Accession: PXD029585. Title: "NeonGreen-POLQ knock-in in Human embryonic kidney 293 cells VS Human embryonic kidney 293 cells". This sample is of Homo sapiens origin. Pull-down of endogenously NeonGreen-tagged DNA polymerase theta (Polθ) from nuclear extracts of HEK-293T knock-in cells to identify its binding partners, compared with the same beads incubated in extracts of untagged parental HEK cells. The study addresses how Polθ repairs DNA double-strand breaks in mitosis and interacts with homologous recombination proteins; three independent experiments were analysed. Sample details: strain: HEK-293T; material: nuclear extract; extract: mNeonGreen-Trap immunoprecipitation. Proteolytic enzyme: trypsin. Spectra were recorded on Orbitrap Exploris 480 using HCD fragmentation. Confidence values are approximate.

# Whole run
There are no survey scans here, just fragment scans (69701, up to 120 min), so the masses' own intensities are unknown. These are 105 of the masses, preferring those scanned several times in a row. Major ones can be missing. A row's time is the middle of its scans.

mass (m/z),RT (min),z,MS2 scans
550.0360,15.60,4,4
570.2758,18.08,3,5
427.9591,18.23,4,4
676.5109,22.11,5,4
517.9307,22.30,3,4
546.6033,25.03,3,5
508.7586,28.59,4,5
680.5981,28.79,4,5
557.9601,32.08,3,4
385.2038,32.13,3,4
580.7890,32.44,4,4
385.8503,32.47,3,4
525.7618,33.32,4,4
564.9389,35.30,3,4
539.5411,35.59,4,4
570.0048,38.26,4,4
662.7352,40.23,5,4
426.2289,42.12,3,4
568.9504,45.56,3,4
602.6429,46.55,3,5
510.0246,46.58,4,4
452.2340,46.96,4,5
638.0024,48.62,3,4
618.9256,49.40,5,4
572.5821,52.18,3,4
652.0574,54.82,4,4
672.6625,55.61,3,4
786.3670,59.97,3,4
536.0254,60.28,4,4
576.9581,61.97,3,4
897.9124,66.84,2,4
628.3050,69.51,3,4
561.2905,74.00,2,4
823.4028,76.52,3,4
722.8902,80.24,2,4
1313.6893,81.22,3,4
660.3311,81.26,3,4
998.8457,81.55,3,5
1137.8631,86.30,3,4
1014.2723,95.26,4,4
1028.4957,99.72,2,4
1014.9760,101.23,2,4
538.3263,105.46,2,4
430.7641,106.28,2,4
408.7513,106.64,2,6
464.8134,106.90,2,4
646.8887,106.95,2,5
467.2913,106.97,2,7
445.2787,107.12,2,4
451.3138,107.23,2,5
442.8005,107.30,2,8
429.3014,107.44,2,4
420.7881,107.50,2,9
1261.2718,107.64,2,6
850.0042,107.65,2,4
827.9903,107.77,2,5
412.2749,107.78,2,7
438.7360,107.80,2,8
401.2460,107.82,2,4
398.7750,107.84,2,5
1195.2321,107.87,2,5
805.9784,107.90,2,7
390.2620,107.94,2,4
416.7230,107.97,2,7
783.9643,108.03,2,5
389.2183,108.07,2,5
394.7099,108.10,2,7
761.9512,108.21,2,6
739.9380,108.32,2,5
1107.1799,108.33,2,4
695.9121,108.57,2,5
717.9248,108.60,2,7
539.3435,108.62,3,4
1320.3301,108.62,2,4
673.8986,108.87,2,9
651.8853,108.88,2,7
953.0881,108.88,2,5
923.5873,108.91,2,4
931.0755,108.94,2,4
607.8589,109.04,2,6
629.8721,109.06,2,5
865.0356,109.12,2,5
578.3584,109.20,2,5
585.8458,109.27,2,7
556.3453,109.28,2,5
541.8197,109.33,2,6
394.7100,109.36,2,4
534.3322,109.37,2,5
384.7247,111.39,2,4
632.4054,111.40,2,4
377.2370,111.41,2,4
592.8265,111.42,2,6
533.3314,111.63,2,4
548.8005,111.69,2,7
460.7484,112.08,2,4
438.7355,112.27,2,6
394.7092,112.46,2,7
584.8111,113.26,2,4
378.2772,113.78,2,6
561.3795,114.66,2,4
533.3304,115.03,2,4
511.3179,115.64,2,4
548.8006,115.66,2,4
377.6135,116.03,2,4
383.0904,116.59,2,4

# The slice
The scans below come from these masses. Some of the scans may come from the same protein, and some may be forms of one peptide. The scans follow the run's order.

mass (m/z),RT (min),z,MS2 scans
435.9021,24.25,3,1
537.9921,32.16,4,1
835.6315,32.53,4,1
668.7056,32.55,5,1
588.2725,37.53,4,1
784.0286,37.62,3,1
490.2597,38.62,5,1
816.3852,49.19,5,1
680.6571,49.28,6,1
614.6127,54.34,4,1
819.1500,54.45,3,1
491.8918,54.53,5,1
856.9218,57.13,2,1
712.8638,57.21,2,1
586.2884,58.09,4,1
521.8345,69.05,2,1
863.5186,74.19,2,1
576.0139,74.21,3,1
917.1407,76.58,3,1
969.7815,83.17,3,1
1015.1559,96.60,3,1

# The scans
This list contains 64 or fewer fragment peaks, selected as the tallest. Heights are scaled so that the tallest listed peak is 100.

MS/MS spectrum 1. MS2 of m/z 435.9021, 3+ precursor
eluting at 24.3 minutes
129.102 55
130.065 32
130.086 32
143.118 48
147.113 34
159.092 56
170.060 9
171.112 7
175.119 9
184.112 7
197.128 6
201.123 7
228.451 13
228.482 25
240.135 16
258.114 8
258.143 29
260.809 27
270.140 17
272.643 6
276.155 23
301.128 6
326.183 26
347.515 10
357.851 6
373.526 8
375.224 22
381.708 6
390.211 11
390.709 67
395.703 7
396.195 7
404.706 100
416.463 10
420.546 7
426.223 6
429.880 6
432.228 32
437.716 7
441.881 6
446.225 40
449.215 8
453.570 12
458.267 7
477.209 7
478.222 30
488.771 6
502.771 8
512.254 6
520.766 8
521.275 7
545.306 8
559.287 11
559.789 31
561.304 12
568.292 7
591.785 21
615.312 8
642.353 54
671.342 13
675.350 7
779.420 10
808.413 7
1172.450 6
Rank 1: AVQEVHPSPVSR (99%)
Protein: Krueppel-like factor 12 (KLF12, Q9Y4X4)
Fragment annotation: y_6 at 642.353; a_2 at 143.118; y_10-NH3++ at 559.789; y_10-H2O++ at 559.287; y_7++ at 390.211; y_7 at 779.420; y_1 at 175.119; y_5 at 545.306; y_4 at 458.267; y_10++ at 568.292; b_2 at 171.112

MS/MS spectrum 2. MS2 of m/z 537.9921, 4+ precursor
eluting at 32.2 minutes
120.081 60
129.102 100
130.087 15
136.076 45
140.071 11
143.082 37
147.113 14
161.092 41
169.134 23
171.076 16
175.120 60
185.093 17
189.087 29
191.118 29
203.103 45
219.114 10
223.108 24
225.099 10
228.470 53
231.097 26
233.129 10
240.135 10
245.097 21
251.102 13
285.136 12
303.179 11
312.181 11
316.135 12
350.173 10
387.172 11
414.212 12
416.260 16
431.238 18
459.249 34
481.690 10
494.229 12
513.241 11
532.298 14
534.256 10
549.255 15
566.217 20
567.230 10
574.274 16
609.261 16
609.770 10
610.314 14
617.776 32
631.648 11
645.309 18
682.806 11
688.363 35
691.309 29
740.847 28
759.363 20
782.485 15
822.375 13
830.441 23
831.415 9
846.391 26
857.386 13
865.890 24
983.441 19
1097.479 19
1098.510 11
Rank 1: STTESYVFHNHSNADFHR (99%)
Protein: NEDD4-binding protein 2-like 2 (N4BP2L2, Q92802)
Fragment annotation: imm. F at 120.081; y_1 at 175.120; int. TT at 203.103; imm. Y at 136.076; a_2 at 161.092; y_3 at 459.249; y_10++ at 617.776; b_2 at 189.087; y_11++ at 691.309; y_12++ at 740.847; int. TE at 231.097; y_7 at 846.391; y_14++ at 865.890; int. SY-CO at 223.108; y_6 at 759.363; y_9 at 1097.479; y_8 at 983.441; y_5 at 645.309; int. TT-H2O at 185.093; y_4 at 574.274; y_10-NH3++ at 609.261; b_2-H2O at 171.076; y_9++ at 549.255; y_13++ at 822.375; int. SY at 251.102; y_14-NH3++ at 857.386; int. FH at 285.136; y_12+++ at 494.229; y_11-NH3++ at 682.806; y_2 at 312.181; int. SYV at 350.173; int. HS at 225.099

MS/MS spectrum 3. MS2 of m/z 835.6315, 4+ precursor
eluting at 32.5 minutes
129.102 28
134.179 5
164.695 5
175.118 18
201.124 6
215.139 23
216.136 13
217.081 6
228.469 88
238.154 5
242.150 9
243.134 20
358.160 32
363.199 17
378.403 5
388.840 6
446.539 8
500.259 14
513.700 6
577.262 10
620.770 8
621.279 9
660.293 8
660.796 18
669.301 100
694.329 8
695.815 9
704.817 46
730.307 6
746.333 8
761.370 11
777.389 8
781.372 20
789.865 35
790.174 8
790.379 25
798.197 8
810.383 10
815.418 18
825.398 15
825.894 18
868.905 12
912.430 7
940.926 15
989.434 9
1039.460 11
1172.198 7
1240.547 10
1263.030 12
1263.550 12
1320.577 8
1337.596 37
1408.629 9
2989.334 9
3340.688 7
Rank 1: LEDISKEPSDETDGSSAGLAPSNSGNSGHHSTR (99%)
Protein: SMC5-SMC6 complex localization factor protein 2 (SLF2, Q8IX21)
Fragment annotation: y_13++ at 669.301; y_14++ at 704.817; y_13 at 1337.596; y_16++ at 789.865; b_3 at 358.160; a_2 at 215.139; b_2 at 243.134; y_7 at 781.372; y_1 at 175.118; y_17++ isotope at 825.894; b_7 at 815.418; y_13-NH3++ at 660.796; y_3 at 363.199; y_20++ at 940.926; y_17++ at 825.398; y_4 at 500.259; int. SK at 216.136; y_18++ at 868.905; y_26++ at 1263.030; y_10 at 1039.460; y_15++ at 761.370; y_12 at 1240.547; y_11++ at 577.262; y_14-H2O++ at 695.815; y_14 at 1408.629; int. AGL at 242.150; y_21-H2O++ at 989.434; y_13+++ at 446.539; y_12++ at 620.770; y_13-H2O++ at 660.293; y_13-NH3 at 1320.577; y_6 at 694.329; y_19++ at 912.430; int. IS at 201.124; int. TD at 217.081

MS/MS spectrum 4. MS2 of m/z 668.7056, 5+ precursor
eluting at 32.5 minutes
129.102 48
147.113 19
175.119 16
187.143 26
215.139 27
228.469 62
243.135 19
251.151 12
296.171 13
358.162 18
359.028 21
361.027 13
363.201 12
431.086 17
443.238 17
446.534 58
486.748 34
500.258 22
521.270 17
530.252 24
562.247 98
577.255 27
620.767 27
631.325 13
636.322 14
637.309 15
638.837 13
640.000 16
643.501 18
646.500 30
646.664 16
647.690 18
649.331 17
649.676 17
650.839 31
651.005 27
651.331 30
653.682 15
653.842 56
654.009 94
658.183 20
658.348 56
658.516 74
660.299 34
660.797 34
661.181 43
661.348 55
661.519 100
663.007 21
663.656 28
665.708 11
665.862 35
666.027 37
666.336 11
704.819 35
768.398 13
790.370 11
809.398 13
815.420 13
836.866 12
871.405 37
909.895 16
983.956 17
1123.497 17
The same neutral mass as scan 3, in a different charge state and at about the same time. Recurring here: scan 3's b_7, y_1, y_3, y_4, y_11++, y_12++, y_13+++ and y_14++.
Rank 1: LEDISKEPSDETDGSSAGLAPSNSGNSGHHSTR (90%)
Protein: SMC5-SMC6 complex localization factor protein 2 (SLF2, Q8IX21)
Fragment annotation: y_13+++ at 446.534; y_14++ at 704.819; y_13-NH3++ at 660.797; y_13-H2O++ at 660.299; a_2 at 215.139; y_11++ at 577.255; y_12++ at 620.767; y_4 at 500.258; b_2 at 243.135; b_3 at 358.162; y_1 at 175.119; b_18++ at 909.895; y_5 at 637.309; b_7 at 815.420; y_3 at 363.201; b_16-H2O++ at 836.866

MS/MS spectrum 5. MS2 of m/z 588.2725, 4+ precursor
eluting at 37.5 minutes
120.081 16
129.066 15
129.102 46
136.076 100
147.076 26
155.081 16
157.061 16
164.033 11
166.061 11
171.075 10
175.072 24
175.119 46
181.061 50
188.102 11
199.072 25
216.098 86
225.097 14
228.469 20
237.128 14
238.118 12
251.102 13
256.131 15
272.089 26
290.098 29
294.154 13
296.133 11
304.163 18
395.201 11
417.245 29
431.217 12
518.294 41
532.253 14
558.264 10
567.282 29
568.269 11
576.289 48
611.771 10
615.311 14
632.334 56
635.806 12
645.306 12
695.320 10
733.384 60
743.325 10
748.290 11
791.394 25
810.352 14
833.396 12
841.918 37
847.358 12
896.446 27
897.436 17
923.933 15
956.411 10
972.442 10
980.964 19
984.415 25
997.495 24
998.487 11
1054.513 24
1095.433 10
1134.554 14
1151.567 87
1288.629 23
Rank 1: SQSSDYTGHVHPGTYTNTLER (99%)
Protein: SMC5-SMC6 complex localization factor protein 2 (SLF2, Q8IX21)
Fragment annotation: imm. Y at 136.076; y_10 at 1151.567; b_2 at 216.098; y_6 at 733.384; y_5 at 632.334; y_10++ at 576.289; y_1 at 175.119; y_4 at 518.294; y_15++ at 841.918; y_3 at 417.245; int. SSD at 290.098; y_10-H2O++ at 567.282; y_7 at 896.446; int. SS-CO at 147.076; int. SSD-H2O at 272.089; y_14++ at 791.394; b_2-NH3 at 199.072; y_9 at 1054.513; y_8 at 997.495; int. SS at 175.072; y_11 at 1288.629; y_17++ at 980.964; y_2 at 304.163; int. PG at 155.081; int. SS-H2O at 157.061; int. PGT at 256.131; y_5-NH3 at 615.311; y_10-NH3 at 1134.554; int. GHV at 294.154; y_11-H2O++ at 635.806; int. GHVH at 431.217; y_15-NH3++ at 833.396; int. PGT-H2O at 238.118; a_2 at 188.102; int. TGHV at 395.201; y_17-NH3++ at 972.442

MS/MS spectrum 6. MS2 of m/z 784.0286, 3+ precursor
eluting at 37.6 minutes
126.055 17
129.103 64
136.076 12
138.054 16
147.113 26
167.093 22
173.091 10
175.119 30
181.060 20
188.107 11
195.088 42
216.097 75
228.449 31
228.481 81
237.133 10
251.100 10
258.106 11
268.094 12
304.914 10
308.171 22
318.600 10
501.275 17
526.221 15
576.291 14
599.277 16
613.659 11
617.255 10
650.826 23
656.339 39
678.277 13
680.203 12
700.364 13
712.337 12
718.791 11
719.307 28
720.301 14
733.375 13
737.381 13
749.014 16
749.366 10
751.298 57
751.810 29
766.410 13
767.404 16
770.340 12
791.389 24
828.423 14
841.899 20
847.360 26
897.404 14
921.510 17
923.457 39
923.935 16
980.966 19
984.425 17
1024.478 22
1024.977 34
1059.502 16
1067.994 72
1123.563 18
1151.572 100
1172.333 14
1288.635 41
The same neutral mass as scan 5, in a different charge state and at about the same time. Shared peaks include that scan's b_2, y_1, y_6, y_10, y_10++, y_11, y_14++ and y_17++.
Rank 1: SQSSDYTGHVHPGTYTNTLER (90%)
Protein: SMC5-SMC6 complex localization factor protein 2 (SLF2, Q8IX21)
Fragment annotation: y_10 at 1151.572; b_2 at 216.097; y_19++ at 1067.994; b_7-H2O at 751.298; y_11 at 1288.635; y_16++ at 923.457; y_18++ isotope at 1024.977; y_1 at 175.119; b_14-NH3++ at 719.307; y_14++ at 791.389; y_18++ at 1024.478; y_17++ at 980.966; y_4-NH3 at 501.275; y_10++ at 576.291; y_6 at 733.375; y_19+++ at 712.337; imm. Y at 136.076

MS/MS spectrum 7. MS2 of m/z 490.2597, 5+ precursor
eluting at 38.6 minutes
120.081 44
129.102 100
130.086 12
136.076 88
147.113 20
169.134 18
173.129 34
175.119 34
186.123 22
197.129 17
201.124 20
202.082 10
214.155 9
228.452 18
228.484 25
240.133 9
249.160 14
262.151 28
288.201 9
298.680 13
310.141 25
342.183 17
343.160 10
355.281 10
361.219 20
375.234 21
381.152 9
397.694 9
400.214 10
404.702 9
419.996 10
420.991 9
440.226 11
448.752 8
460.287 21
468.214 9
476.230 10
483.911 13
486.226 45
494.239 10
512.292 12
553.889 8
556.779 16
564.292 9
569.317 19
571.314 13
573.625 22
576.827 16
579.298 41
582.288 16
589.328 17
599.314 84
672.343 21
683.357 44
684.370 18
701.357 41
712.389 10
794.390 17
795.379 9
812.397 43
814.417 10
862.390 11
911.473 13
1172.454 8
Rank 1: KQNDIIPGKNNLSNVENGHLSR (99%)
Protein: SMC5-SMC6 complex localization factor protein 2 (SLF2, Q8IX21)
Fragment annotation: b_5 at 599.314; b_4 at 486.226; b_2-H2O++ at 120.081; y_6 at 683.357; y_7 at 812.397; y_16+++ at 579.298; int. LS-CO at 173.129; y_1 at 175.119; y_2 at 262.151; int. GK at 186.123; y_3 at 375.234; int. LS at 201.124; y_5 at 569.317; y_7-H2O at 794.390; y_6++ at 342.183; b_5-NH3 at 582.288; y_10++ at 556.779; y_8 at 911.473; y_4 at 512.292; int. SN at 202.082; int. NDI at 343.160; b_4-H2O at 468.214; y_7-NH3 at 795.379; y_7-H2O++ at 397.694; b_2-NH3 at 240.133

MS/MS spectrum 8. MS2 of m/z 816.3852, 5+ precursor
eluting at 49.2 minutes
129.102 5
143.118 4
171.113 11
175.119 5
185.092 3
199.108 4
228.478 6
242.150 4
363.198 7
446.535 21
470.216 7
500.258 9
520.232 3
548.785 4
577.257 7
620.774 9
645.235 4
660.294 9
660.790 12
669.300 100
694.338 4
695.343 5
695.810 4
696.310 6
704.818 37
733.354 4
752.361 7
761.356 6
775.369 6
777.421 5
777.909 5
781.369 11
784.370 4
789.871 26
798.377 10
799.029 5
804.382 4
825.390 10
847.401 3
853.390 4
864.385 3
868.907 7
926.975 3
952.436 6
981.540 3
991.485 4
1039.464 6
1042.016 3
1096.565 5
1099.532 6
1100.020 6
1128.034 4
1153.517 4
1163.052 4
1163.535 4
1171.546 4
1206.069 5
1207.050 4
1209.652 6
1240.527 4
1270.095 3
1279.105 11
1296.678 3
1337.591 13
Against scan 3, this peptide measures about 738.39 Da heavier. The peaks in common include scan 3's y_13, y_13++, y_13+++, y_14++, y_15++, y_16++, y_17++ and y_18++. Moved by the same mass: that scan's b_2 to 981.540 (b_9 here), b_3 to 1096.565 (b_10 here).
Rank 1: TPGDVLRLEDISKEPSDETDGSSAGLAPSNSGNSGHHSTR (99%)
Protein: SMC5-SMC6 complex localization factor protein 2 (SLF2, Q8IX21)
Fragment annotation: y_13++ at 669.300; y_14++ at 704.818; y_16++ at 789.871; y_13+++ at 446.535; y_13 at 1337.591; y_13-NH3++ at 660.790; b_25++ at 1279.105; y_7 at 781.369; a_2 at 171.113; y_17++ at 825.390; y_13-H2O++ at 660.294; y_4 at 500.258; y_12++ at 620.774; b_21+++ at 752.361; y_11++ at 577.257; y_3 at 363.198; y_18++ at 868.907; y_10 at 1039.464; y_15++ at 761.356; b_20++ at 1099.532; b_11 at 1209.652; y_9 at 952.436; y_14-NH3++ at 696.310; b_10 at 1096.565; b_23-H2O++ at 1206.069; y_1 at 175.119; b_14++ at 777.421; b_10++ at 548.785; int. AGL at 242.150; b_18++ at 991.485; b_20+++ at 733.354; y_11 at 1153.517; b_2 at 199.108; y_12 at 1240.527; y_6 at 694.338; int. PSDETD at 645.235; b_22++ at 1171.546; y_14-H2O++ at 695.810; b_22-NH3++ at 1163.052; b_21++ at 1128.034; b_25-H2O++ at 1270.095; b_12 at 1296.678; b_17++ at 926.975; b_19++ at 1042.016; int. PS at 185.092; y_10++ at 520.232; b_9 at 981.540

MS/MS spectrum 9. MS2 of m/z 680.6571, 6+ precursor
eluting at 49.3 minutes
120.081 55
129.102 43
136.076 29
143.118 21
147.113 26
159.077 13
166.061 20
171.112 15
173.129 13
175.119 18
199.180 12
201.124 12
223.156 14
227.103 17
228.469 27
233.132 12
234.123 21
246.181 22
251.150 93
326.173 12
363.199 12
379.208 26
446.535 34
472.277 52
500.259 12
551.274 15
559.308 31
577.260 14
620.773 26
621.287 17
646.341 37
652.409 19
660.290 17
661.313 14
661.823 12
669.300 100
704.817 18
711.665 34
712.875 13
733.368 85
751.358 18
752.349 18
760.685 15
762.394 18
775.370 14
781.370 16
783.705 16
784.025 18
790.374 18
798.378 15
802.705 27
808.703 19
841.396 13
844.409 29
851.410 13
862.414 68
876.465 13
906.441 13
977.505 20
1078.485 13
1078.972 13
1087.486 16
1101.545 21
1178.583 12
Rank 1: TPGDVLRLEDISKEPSDETDGSSAGLAPSNSGNSGHHSTR via the M+1 peak (60%)
Protein: SMC5-SMC6 complex localization factor protein 2 (SLF2, Q8IX21), if the peptide is right
Fragment annotation: y_13++ at 669.300; y_13+++ at 446.535; y_12++ at 620.773; y_1 at 175.119; y_14++ at 704.817; y_13-H2O++ at 660.290; y_7 at 781.370; a_2 at 171.112; y_11++ at 577.260; y_4 at 500.259; y_3 at 363.199

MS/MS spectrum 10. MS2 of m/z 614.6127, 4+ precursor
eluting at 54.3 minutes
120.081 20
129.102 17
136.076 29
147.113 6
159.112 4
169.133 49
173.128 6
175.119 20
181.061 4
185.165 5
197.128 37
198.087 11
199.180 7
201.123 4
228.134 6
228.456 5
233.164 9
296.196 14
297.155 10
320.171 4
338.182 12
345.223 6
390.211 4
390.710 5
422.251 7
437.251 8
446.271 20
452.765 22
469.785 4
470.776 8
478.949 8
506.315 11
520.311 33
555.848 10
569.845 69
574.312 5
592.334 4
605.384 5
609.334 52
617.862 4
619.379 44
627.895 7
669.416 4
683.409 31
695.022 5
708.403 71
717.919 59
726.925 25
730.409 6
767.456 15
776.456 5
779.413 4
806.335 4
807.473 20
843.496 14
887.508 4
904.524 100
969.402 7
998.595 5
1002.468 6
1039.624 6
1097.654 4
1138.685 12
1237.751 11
Rank 1: LSHVHRIPVVVQSVPVVYTAVR (99%)
Protein: Krueppel-like factor 12 (KLF12, Q9Y4X4)
Fragment annotation: y_8 at 904.524; y_6 at 708.403; b_10++ at 569.845; b_13-H2O++ at 717.919; y_5 at 609.334; int. PV-CO at 169.133; b_11++ at 619.379; int. PV at 197.128; b_9++ at 520.311; b_12++ at 683.409; imm. Y at 136.076; b_13++ at 726.925; y_8++ at 452.765; y_4 at 446.271; y_1 at 175.119; y_7 at 807.473; b_14-H2O++ at 767.456; b_7 at 843.496; int. PVV at 296.196; b_10 at 1138.685; b_3 at 338.182; b_11 at 1237.751; b_4 at 437.251; b_8++ at 470.776; b_7++ at 422.251; y_3 at 345.223; b_6 at 730.409; b_9 at 1039.624; a_2 at 173.128; int. VQ at 228.134; b_14++ at 776.456; b_5 at 574.312; b_2 at 201.123; b_3-H2O at 320.171

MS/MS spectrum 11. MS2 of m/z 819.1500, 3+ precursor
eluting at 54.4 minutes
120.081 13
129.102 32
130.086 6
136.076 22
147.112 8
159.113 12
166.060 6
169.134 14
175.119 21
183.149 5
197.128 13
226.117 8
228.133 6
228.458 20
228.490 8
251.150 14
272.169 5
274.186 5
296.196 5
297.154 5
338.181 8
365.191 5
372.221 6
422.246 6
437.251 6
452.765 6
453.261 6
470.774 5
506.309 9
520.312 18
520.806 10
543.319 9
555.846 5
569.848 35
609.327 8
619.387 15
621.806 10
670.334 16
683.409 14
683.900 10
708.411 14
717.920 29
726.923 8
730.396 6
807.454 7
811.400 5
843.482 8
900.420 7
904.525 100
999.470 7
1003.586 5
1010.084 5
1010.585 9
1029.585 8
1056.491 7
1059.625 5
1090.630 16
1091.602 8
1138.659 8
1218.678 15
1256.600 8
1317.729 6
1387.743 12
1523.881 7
The same neutral mass as scan 10, in a different charge state and at about the same time. The peaks in common include that scan's b_11++, b_12++, b_13++, y_1, y_5, y_6, y_8 and y_8++.
Rank 1: LSHVHRIPVVVQSVPVVYTAVR (99%)
Protein: Krueppel-like factor 12 (KLF12, Q9Y4X4)
Fragment annotation: y_8 at 904.525; b_10++ at 569.848; b_13-H2O++ at 717.920; imm. Y at 136.076; y_1 at 175.119; b_9++ at 520.312; y_10 at 1090.630; b_11++ at 619.387; y_11 at 1218.678; y_6 at 708.411; b_12++ at 683.409; int. PV-CO at 169.134; int. PV at 197.128; y_18++ isotope at 1010.585; b_7 at 843.482; b_3 at 338.181; y_5 at 609.327; b_13++ at 726.923; int. VQ at 228.133; b_4 at 437.251; b_7++ at 422.246; y_8++ at 452.765; y_12 at 1317.729; b_6 at 730.396; y_2 at 274.186; b_8++ at 470.774; y_19++ at 1059.625; y_9 at 1003.586; int. PVV at 296.196; y_18++ at 1010.084

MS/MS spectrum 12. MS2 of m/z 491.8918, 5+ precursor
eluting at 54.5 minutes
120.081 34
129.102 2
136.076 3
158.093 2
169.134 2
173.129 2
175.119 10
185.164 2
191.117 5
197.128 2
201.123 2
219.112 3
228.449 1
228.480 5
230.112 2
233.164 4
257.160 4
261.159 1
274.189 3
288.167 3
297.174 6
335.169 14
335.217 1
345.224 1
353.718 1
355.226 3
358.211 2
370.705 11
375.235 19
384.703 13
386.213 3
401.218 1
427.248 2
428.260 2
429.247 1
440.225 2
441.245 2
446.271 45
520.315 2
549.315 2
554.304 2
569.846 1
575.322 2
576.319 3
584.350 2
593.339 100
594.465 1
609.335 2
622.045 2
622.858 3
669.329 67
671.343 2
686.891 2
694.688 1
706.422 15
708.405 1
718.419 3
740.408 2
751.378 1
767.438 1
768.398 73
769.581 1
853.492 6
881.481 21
Same neutral mass as scan 10, in a different charge state and at about the same time. Shared peaks include scan 10's b_2, b_9++, b_10++, y_1, y_3, y_4, y_5 and y_6.
Rank 1: LSHVHRIPVVVQSVPVVYTAVR (90%)
Protein: Krueppel-like factor 12 (KLF12, Q9Y4X4)
Fragment annotation: y_4 at 446.271; y_1 at 175.119; y_2-NH3 at 257.160; y_2 at 274.189; imm. Y at 136.076; b_13-NH3++ at 718.419; y_4-H2O at 428.260; y_5 at 609.335; b_2 at 201.123; y_1-NH3 at 158.093; b_9++ at 520.315; a_2 at 173.129; y_3 at 345.224; y_6 at 708.405; b_10++ at 569.846; y_4-NH3 at 429.247
Looks chimeric with: TQRPADVIFATVR, charge 3, m/z 491.94; its peaks: b_2 at 230.112; y_3 at 375.235; b_3 at 386.213; b_5 at 554.304; y_5 at 593.339; b_6 at 669.329; y_6 at 706.422; b_7 at 768.398; b_8 at 881.481

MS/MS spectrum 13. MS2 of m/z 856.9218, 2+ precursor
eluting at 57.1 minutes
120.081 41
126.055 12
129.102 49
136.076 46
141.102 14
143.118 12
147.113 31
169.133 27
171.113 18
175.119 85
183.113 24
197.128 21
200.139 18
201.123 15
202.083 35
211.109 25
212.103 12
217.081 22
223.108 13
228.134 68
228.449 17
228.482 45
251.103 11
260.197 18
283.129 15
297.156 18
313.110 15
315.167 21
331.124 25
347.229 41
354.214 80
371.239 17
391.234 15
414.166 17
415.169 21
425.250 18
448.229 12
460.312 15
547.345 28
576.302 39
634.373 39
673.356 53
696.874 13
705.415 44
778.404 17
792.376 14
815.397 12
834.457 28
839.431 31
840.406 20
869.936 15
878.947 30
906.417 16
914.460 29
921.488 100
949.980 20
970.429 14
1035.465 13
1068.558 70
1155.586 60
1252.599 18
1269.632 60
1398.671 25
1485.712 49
Rank 1: INSENSFSEASSLSLK (99%)
Protein: SMC5-SMC6 complex localization factor protein 2 (SLF2, Q8IX21)
Fragment annotation: y_9 at 921.488; y_10 at 1068.558; b_2 at 228.134; y_11 at 1155.586; y_12 at 1269.632; y_14 at 1485.712; y_1-H2O at 129.102; y_7 at 705.415; y_3 at 347.229; imm. F at 120.081; y_6 at 634.373; int. NS at 202.083; y_1 at 147.113; y_8 at 834.457; y_5 at 547.345; int. NSE at 331.124; y_13 at 1398.671; b_2-NH3 at 211.109; int. SL-H2O at 183.113; int. SE at 217.081; b_3 at 315.167; a_2 at 200.139; y_12-NH3 at 1252.599; b_3-H2O at 297.156; y_2 at 260.197; int. SL at 201.123; y_4 at 460.312

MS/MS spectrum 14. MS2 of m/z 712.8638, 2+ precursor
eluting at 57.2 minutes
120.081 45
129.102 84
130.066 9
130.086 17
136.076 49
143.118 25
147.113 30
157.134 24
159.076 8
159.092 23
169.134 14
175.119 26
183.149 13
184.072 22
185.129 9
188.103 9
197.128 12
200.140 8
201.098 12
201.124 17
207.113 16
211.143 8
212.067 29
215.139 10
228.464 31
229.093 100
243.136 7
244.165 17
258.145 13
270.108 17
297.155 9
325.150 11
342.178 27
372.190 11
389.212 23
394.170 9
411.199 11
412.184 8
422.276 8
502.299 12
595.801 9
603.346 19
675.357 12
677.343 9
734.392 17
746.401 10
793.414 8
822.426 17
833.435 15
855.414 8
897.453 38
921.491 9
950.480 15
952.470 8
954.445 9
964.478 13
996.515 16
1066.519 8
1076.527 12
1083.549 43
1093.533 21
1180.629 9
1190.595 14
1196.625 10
Rank 1: NNISVYMTLNQK (99%)
Protein: PWWP domain-containing protein 2A (PWWP2A, Q96N64)
Fragment annotation: b_2 at 229.093; y_1-H2O at 129.102; imm. Y at 136.076; y_9 at 1083.549; y_7 at 897.453; y_1 at 147.113; b_2-NH3 at 212.067; b_3 at 342.178; y_3 at 389.212; y_5 at 603.346; y_1-NH3 at 130.086; y_6 at 734.392; int. IS at 201.124; y_8 at 996.515; y_2-NH3 at 258.145; y_4 at 502.299; int. TL-H2O at 197.128; a_2 at 201.098; b_4-H2O at 411.199; b_3-NH3 at 325.150; y_3-NH3 at 372.190; int. TL at 215.139; y_10 at 1196.625; y_9-NH3 at 1066.519; b_4-NH3 at 412.184

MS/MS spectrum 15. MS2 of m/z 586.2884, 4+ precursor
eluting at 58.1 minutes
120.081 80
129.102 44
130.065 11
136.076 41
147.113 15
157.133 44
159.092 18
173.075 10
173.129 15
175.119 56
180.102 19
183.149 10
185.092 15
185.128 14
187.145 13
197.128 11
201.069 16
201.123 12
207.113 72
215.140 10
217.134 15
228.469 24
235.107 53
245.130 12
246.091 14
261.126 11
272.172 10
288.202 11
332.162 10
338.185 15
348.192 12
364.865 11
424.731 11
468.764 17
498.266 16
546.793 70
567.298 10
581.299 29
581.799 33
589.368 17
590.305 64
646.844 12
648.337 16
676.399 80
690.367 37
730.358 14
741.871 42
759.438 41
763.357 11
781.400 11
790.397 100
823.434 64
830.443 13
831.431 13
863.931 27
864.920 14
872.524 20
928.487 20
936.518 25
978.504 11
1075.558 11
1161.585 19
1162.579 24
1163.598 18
Rank 1: MNNQKFPCSISPFSIESTRR (99%)
Protein: Krueppel-like factor 12 (KLF12, Q9Y4X4)
Fragment annotation: y_14++ at 790.397; imm. F at 120.081; y_9++ at 546.793; y_10++ at 590.305; y_1 at 175.119; y_13++ at 741.871; y_12++ at 690.367; y_10-NH3++ at 581.799; y_10-H2O++ at 581.299; y_15++ at 863.931; y_10-NH3 at 1162.579; y_5 at 648.337; y_8++ at 498.266; int. PC at 201.069; int. SI-CO at 173.129; int. FP-CO at 217.134; int. SP at 185.092; b_2 at 246.091; y_7-NH3 at 831.431; y_7-H2O at 830.443; int. FP at 245.130; int. SI at 201.123; y_11++ at 646.844; y_9-NH3 at 1075.558; b_6 at 763.357; y_7++ at 424.731; y_8-NH3 at 978.504; y_9+++ at 364.865; y_14-H2O++ at 781.400; int. PC-CO at 173.075; int. SPF at 332.162
Looks chimeric with: SFIM(ox)SSTLIR, charge 2, m/z 585.81; its peaks: b_2 at 235.107; y_2 at 288.202; b_3 at 348.192; y_5 at 589.368; y_6 at 676.399; y_7 at 823.434; y_8 at 936.518

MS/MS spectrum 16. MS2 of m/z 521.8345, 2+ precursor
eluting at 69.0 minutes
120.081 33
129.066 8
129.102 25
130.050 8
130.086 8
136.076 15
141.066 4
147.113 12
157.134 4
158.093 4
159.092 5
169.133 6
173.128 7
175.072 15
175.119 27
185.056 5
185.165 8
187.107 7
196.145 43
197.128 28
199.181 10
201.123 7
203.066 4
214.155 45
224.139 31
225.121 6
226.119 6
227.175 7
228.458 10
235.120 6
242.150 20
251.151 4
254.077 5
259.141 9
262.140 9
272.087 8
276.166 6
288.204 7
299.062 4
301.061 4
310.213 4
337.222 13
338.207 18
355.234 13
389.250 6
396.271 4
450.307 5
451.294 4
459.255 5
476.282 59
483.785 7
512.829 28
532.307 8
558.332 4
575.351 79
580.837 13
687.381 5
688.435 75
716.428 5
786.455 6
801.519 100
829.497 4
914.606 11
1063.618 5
Rank 1: QLLLVSLTR (99%)
Protein: Unhealthy ribosome biogenesis protein 2 homolog (URB2, Q14146)
Fragment annotation: y_7 at 801.519; y_5 at 575.351; y_6 at 688.435; y_4 at 476.282; a_2 at 214.155; b_2-H2O at 224.139; precursor-H2O++ at 512.829; y_1 at 175.119; b_2 at 242.150; b_3-NH3 at 338.207; b_3 at 355.234; b_3-H2O at 337.222; y_8 at 914.606; int. LL-CO at 199.181; y_2-NH3 at 259.141; int. LL at 227.175; int. SL-CO at 173.128; int. SL at 201.123; int. VS at 187.107; y_3 at 389.250; y_2 at 276.166; b_2-NH3 at 225.121; b_4-H2O at 450.307; y_4-NH3 at 459.255; b_4-NH3 at 451.294; y_1-NH3 at 158.093

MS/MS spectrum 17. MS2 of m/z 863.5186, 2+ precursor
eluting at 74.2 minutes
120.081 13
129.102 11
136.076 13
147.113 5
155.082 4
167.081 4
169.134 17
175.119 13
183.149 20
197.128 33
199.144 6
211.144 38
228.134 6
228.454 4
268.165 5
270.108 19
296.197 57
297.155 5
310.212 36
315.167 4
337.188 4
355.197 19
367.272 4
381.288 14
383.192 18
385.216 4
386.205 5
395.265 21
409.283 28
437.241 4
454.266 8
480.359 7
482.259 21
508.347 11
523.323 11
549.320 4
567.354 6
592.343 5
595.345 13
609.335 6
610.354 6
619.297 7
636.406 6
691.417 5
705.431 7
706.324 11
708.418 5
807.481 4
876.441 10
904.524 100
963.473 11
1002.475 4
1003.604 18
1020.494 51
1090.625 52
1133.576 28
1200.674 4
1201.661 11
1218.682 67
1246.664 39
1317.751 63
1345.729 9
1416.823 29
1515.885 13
Compared with scan 10, this peptide measures about 729.40 Da lighter. Shared peaks include scan 10's y_1, y_5 and y_8. Moved by the same mass: scan 10's b_10 to 409.283 (b_4 here), b_11 to 508.347 (b_5 here).
Rank 1: IPVVVQSVPVVYTAVR (99%)
Protein: Krueppel-like factor 12 (KLF12, Q9Y4X4)
Fragment annotation: y_8 at 904.524; y_11 at 1218.682; y_12 at 1317.751; int. PVV at 296.197; y_10 at 1090.625; b_2 at 211.144; b_3 at 310.212; int. PV at 197.128; y_13 at 1416.823; b_4 at 409.283; int. PVVV at 395.265; a_2 at 183.149; int. PV-CO at 169.134; a_4 at 381.288; imm. Y at 136.076; y_1 at 175.119; y_14 at 1515.885; b_5 at 508.347; y_11-NH3 at 1201.661; int. PVVVQ at 523.323; b_7-H2O at 705.431; int. PVVVQS at 610.354; int. VV at 199.144; b_6 at 636.406; y_5 at 609.335; int. VQ at 228.134; int. VQS-H2O at 297.155; y_11-H2O at 1200.674; int. VQS at 315.167

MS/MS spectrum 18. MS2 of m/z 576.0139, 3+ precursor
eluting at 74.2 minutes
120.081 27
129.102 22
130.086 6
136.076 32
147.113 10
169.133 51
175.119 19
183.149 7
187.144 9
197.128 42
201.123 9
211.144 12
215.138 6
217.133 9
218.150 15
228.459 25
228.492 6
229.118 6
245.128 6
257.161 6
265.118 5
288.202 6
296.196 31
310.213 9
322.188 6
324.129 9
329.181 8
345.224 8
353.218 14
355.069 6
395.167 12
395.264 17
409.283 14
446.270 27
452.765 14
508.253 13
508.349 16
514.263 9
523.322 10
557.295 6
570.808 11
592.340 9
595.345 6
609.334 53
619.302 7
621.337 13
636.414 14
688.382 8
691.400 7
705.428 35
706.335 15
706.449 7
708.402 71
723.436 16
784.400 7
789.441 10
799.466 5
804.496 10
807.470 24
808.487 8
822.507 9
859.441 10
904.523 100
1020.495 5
The same neutral mass as scan 17, at another charge and at about the same time. The peaks in common include scan 17's b_2, b_3, b_4, b_5, y_1, y_5 and y_8.
Rank 1: IPVVVQSVPVVYTAVR (99%)
Protein: Krueppel-like factor 12 (KLF12, Q9Y4X4)
Fragment annotation: y_8 at 904.523; y_6 at 708.402; y_5 at 609.334; int. PV-CO at 169.133; int. PV at 197.128; b_7-H2O at 705.428; imm. Y at 136.076; int. PVV at 296.196; y_4 at 446.270; y_7 at 807.470; y_1 at 175.119; int. PVVV at 395.264; b_7 at 723.436; b_5 at 508.349; y_8++ at 452.765; b_4 at 409.283; b_2 at 211.144; b_8-H2O at 804.496; int. PVVVQ at 523.322; b_8 at 822.507; b_3 at 310.213; y_3 at 345.224; a_2 at 183.149; y_2-NH3 at 257.161; int. YT at 265.118
Looks chimeric with: DAHALIYKDLPFETLEVEAK, charge 4, m/z 576.30; its peaks: y_1 at 147.113; y_2 at 218.150; b_3 at 324.129; b_4 at 395.167; b_5 at 508.253; b_6 at 621.337; y_6 at 688.382; b_7 at 784.400

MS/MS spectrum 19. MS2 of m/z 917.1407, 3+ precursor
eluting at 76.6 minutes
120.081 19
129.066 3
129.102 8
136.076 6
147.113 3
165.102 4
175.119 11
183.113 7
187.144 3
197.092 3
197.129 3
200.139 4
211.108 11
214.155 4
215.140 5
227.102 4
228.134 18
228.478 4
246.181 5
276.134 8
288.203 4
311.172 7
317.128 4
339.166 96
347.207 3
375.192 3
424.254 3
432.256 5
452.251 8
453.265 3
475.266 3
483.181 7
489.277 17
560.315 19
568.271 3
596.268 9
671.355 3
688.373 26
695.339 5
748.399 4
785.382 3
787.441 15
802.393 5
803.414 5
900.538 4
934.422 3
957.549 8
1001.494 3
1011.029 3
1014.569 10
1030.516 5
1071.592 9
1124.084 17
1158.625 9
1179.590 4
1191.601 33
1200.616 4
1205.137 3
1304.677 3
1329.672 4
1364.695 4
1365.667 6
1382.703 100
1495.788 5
Rank 1: GGIFQPELLSSYKEGLLDQQQGDVK (90%)
Protein: Unhealthy ribosome biogenesis protein 2 homolog (URB2, Q14146)
Fragment annotation: imm. F at 120.081; b_3 at 228.134; y_20++ at 1124.084; y_1-H2O at 129.102; imm. Y at 136.076; y_2 at 246.181; y_7 at 802.393; y_9 at 1030.516; y_11 at 1200.616; a_3 at 200.139; y_12 at 1329.672; y_21-NH3++ at 1179.590; y_1 at 147.113; y_7-NH3 at 785.382; y_18++ at 1011.029

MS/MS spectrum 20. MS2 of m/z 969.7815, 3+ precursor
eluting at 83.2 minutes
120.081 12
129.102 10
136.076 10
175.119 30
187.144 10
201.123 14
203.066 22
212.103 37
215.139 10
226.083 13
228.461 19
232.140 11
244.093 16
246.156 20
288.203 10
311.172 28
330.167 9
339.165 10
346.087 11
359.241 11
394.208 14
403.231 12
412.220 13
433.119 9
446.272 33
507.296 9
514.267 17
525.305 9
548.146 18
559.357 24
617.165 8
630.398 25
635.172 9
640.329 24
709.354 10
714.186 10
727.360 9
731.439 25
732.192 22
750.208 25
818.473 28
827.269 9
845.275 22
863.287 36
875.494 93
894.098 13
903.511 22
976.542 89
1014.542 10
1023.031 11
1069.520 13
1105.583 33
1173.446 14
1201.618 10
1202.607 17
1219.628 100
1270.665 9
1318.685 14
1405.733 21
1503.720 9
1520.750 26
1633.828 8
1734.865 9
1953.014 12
Rank 1: SDSDDDDLPNVTLDSVNETGSTALSIAR (99%)
Protein: Krueppel-like factor 12 (KLF12, Q9Y4X4)
Fragment annotation: y_12 at 1219.628; y_9 at 875.494; y_10 at 976.542; int. PN at 212.103; b_8 at 863.287; y_11 at 1105.583; y_4 at 446.272; y_1 at 175.119; int. PNV at 311.172; y_8 at 818.473; y_15 at 1520.750; y_6 at 630.398; b_7 at 750.208; y_7 at 731.439; y_5 at 559.357; int. PNVTLD at 640.329; b_2 at 203.066; b_7-H2O at 732.192; b_8-H2O at 845.275; y_14 at 1405.733; y_2 at 246.156; y_12-NH3 at 1202.607; int. NE at 244.093; b_11 at 1173.446; y_13 at 1318.685; int. VT at 201.123; int. PNVT at 412.220; int. NE-H2O at 226.083; y_3 at 359.241; int. DDD at 346.087; y_20++ at 1023.031; int. TL-CO at 187.144; int. TL at 215.139; y_12-H2O at 1201.618; b_6 at 635.172; y_17 at 1734.865; y_15-NH3 at 1503.720; int. TLD at 330.167; int. DSDD at 433.119; int. PNVTL at 525.305; y_16 at 1633.828; b_6-H2O at 617.165

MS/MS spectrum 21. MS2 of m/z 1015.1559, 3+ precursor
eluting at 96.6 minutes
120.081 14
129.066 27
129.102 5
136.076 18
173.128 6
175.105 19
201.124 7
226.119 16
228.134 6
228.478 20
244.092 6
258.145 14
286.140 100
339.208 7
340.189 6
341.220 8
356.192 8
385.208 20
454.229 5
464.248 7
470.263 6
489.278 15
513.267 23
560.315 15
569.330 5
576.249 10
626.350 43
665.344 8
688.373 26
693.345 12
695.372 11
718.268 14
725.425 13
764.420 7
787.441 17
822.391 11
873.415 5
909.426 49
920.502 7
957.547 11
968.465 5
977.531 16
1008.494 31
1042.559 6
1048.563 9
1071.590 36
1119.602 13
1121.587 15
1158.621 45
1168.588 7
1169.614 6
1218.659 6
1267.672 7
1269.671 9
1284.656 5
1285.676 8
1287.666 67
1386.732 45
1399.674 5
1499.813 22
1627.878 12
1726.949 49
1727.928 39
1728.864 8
Rank 1: SLFPLENLQPDFNEDYLVSETQTTSR (90%)
Protein: SMC5-SMC6 complex localization factor protein 2 (SLF2, Q8IX21)
Fragment annotation: y_8 at 909.426; y_9 at 1008.494; imm. Y at 136.076; y_10 at 1121.587; imm. F at 120.081; y_6 at 693.345; y_7 at 822.391; b_2 at 201.124; y_4 at 464.248; b_9 at 1042.559; a_2 at 173.128; y_11 at 1284.656; y_12 at 1399.674

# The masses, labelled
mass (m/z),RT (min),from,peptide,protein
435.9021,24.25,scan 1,AVQEVHPSPVSR,KLF12
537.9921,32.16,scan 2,STTESYVFHNHSNADFHR,N4BP2L2
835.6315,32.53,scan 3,LEDISKEPSDETDGSSAGLAPSNSGNSGHHSTR,SLF2
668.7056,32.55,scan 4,LEDISKEPSDETDGSSAGLAPSNSGNSGHHSTR,SLF2
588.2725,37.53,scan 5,SQSSDYTGHVHPGTYTNTLER,SLF2
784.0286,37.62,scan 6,SQSSDYTGHVHPGTYTNTLER,SLF2
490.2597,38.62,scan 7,KQNDIIPGKNNLSNVENGHLSR,SLF2
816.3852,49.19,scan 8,TPGDVLRLEDISKEPSDETDGSSAGLAPSNSGNSGHHSTR,SLF2
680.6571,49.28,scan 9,TPGDVLRLEDISKEPSDETDGSSAGLAPSNSGNSGHHSTR via the M+1 peak (uncertain),"SLF2, if the peptide is right"
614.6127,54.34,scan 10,LSHVHRIPVVVQSVPVVYTAVR,KLF12
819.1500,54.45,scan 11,LSHVHRIPVVVQSVPVVYTAVR,KLF12
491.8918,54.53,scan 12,LSHVHRIPVVVQSVPVVYTAVR,KLF12
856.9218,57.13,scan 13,INSENSFSEASSLSLK,SLF2
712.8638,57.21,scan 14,NNISVYMTLNQK,PWWP2A
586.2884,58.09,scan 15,MNNQKFPCSISPFSIESTRR,KLF12
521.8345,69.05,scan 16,QLLLVSLTR,URB2
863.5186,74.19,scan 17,IPVVVQSVPVVYTAVR,KLF12
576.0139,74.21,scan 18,IPVVVQSVPVVYTAVR,KLF12
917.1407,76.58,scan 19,GGIFQPELLSSYKEGLLDQQQGDVK,URB2
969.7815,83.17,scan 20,SDSDDDDLPNVTLDSVNETGSTALSIAR,KLF12
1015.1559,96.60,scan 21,SLFPLENLQPDFNEDYLVSETQTTSR,SLF2

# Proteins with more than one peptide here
- Scans 1, 10, 11, 12, 15, 17, 18 and 20: 5 peptides of Krueppel-like factor 12 (KLF12, Q9Y4X4). These scans cover residues 180-201, 238-277 and 283-302 of its 402 residues.
- Scans 3, 4, 5, 6, 7, 8, 13 and 21: 6 peptides of SMC5-SMC6 complex localization factor protein 2 (SLF2, Q8IX21). These scans cover residues 261-276, 291-312, 382-421, 651-671 and 868-893 of its 1173 residues. Scan 9 may belong here too.
- Scans 16 and 19: 2 peptides of Unhealthy ribosome biogenesis protein 2 homolog (URB2, Q14146). These scans cover residues 243-267 and 1054-1062 of its 1524 residues.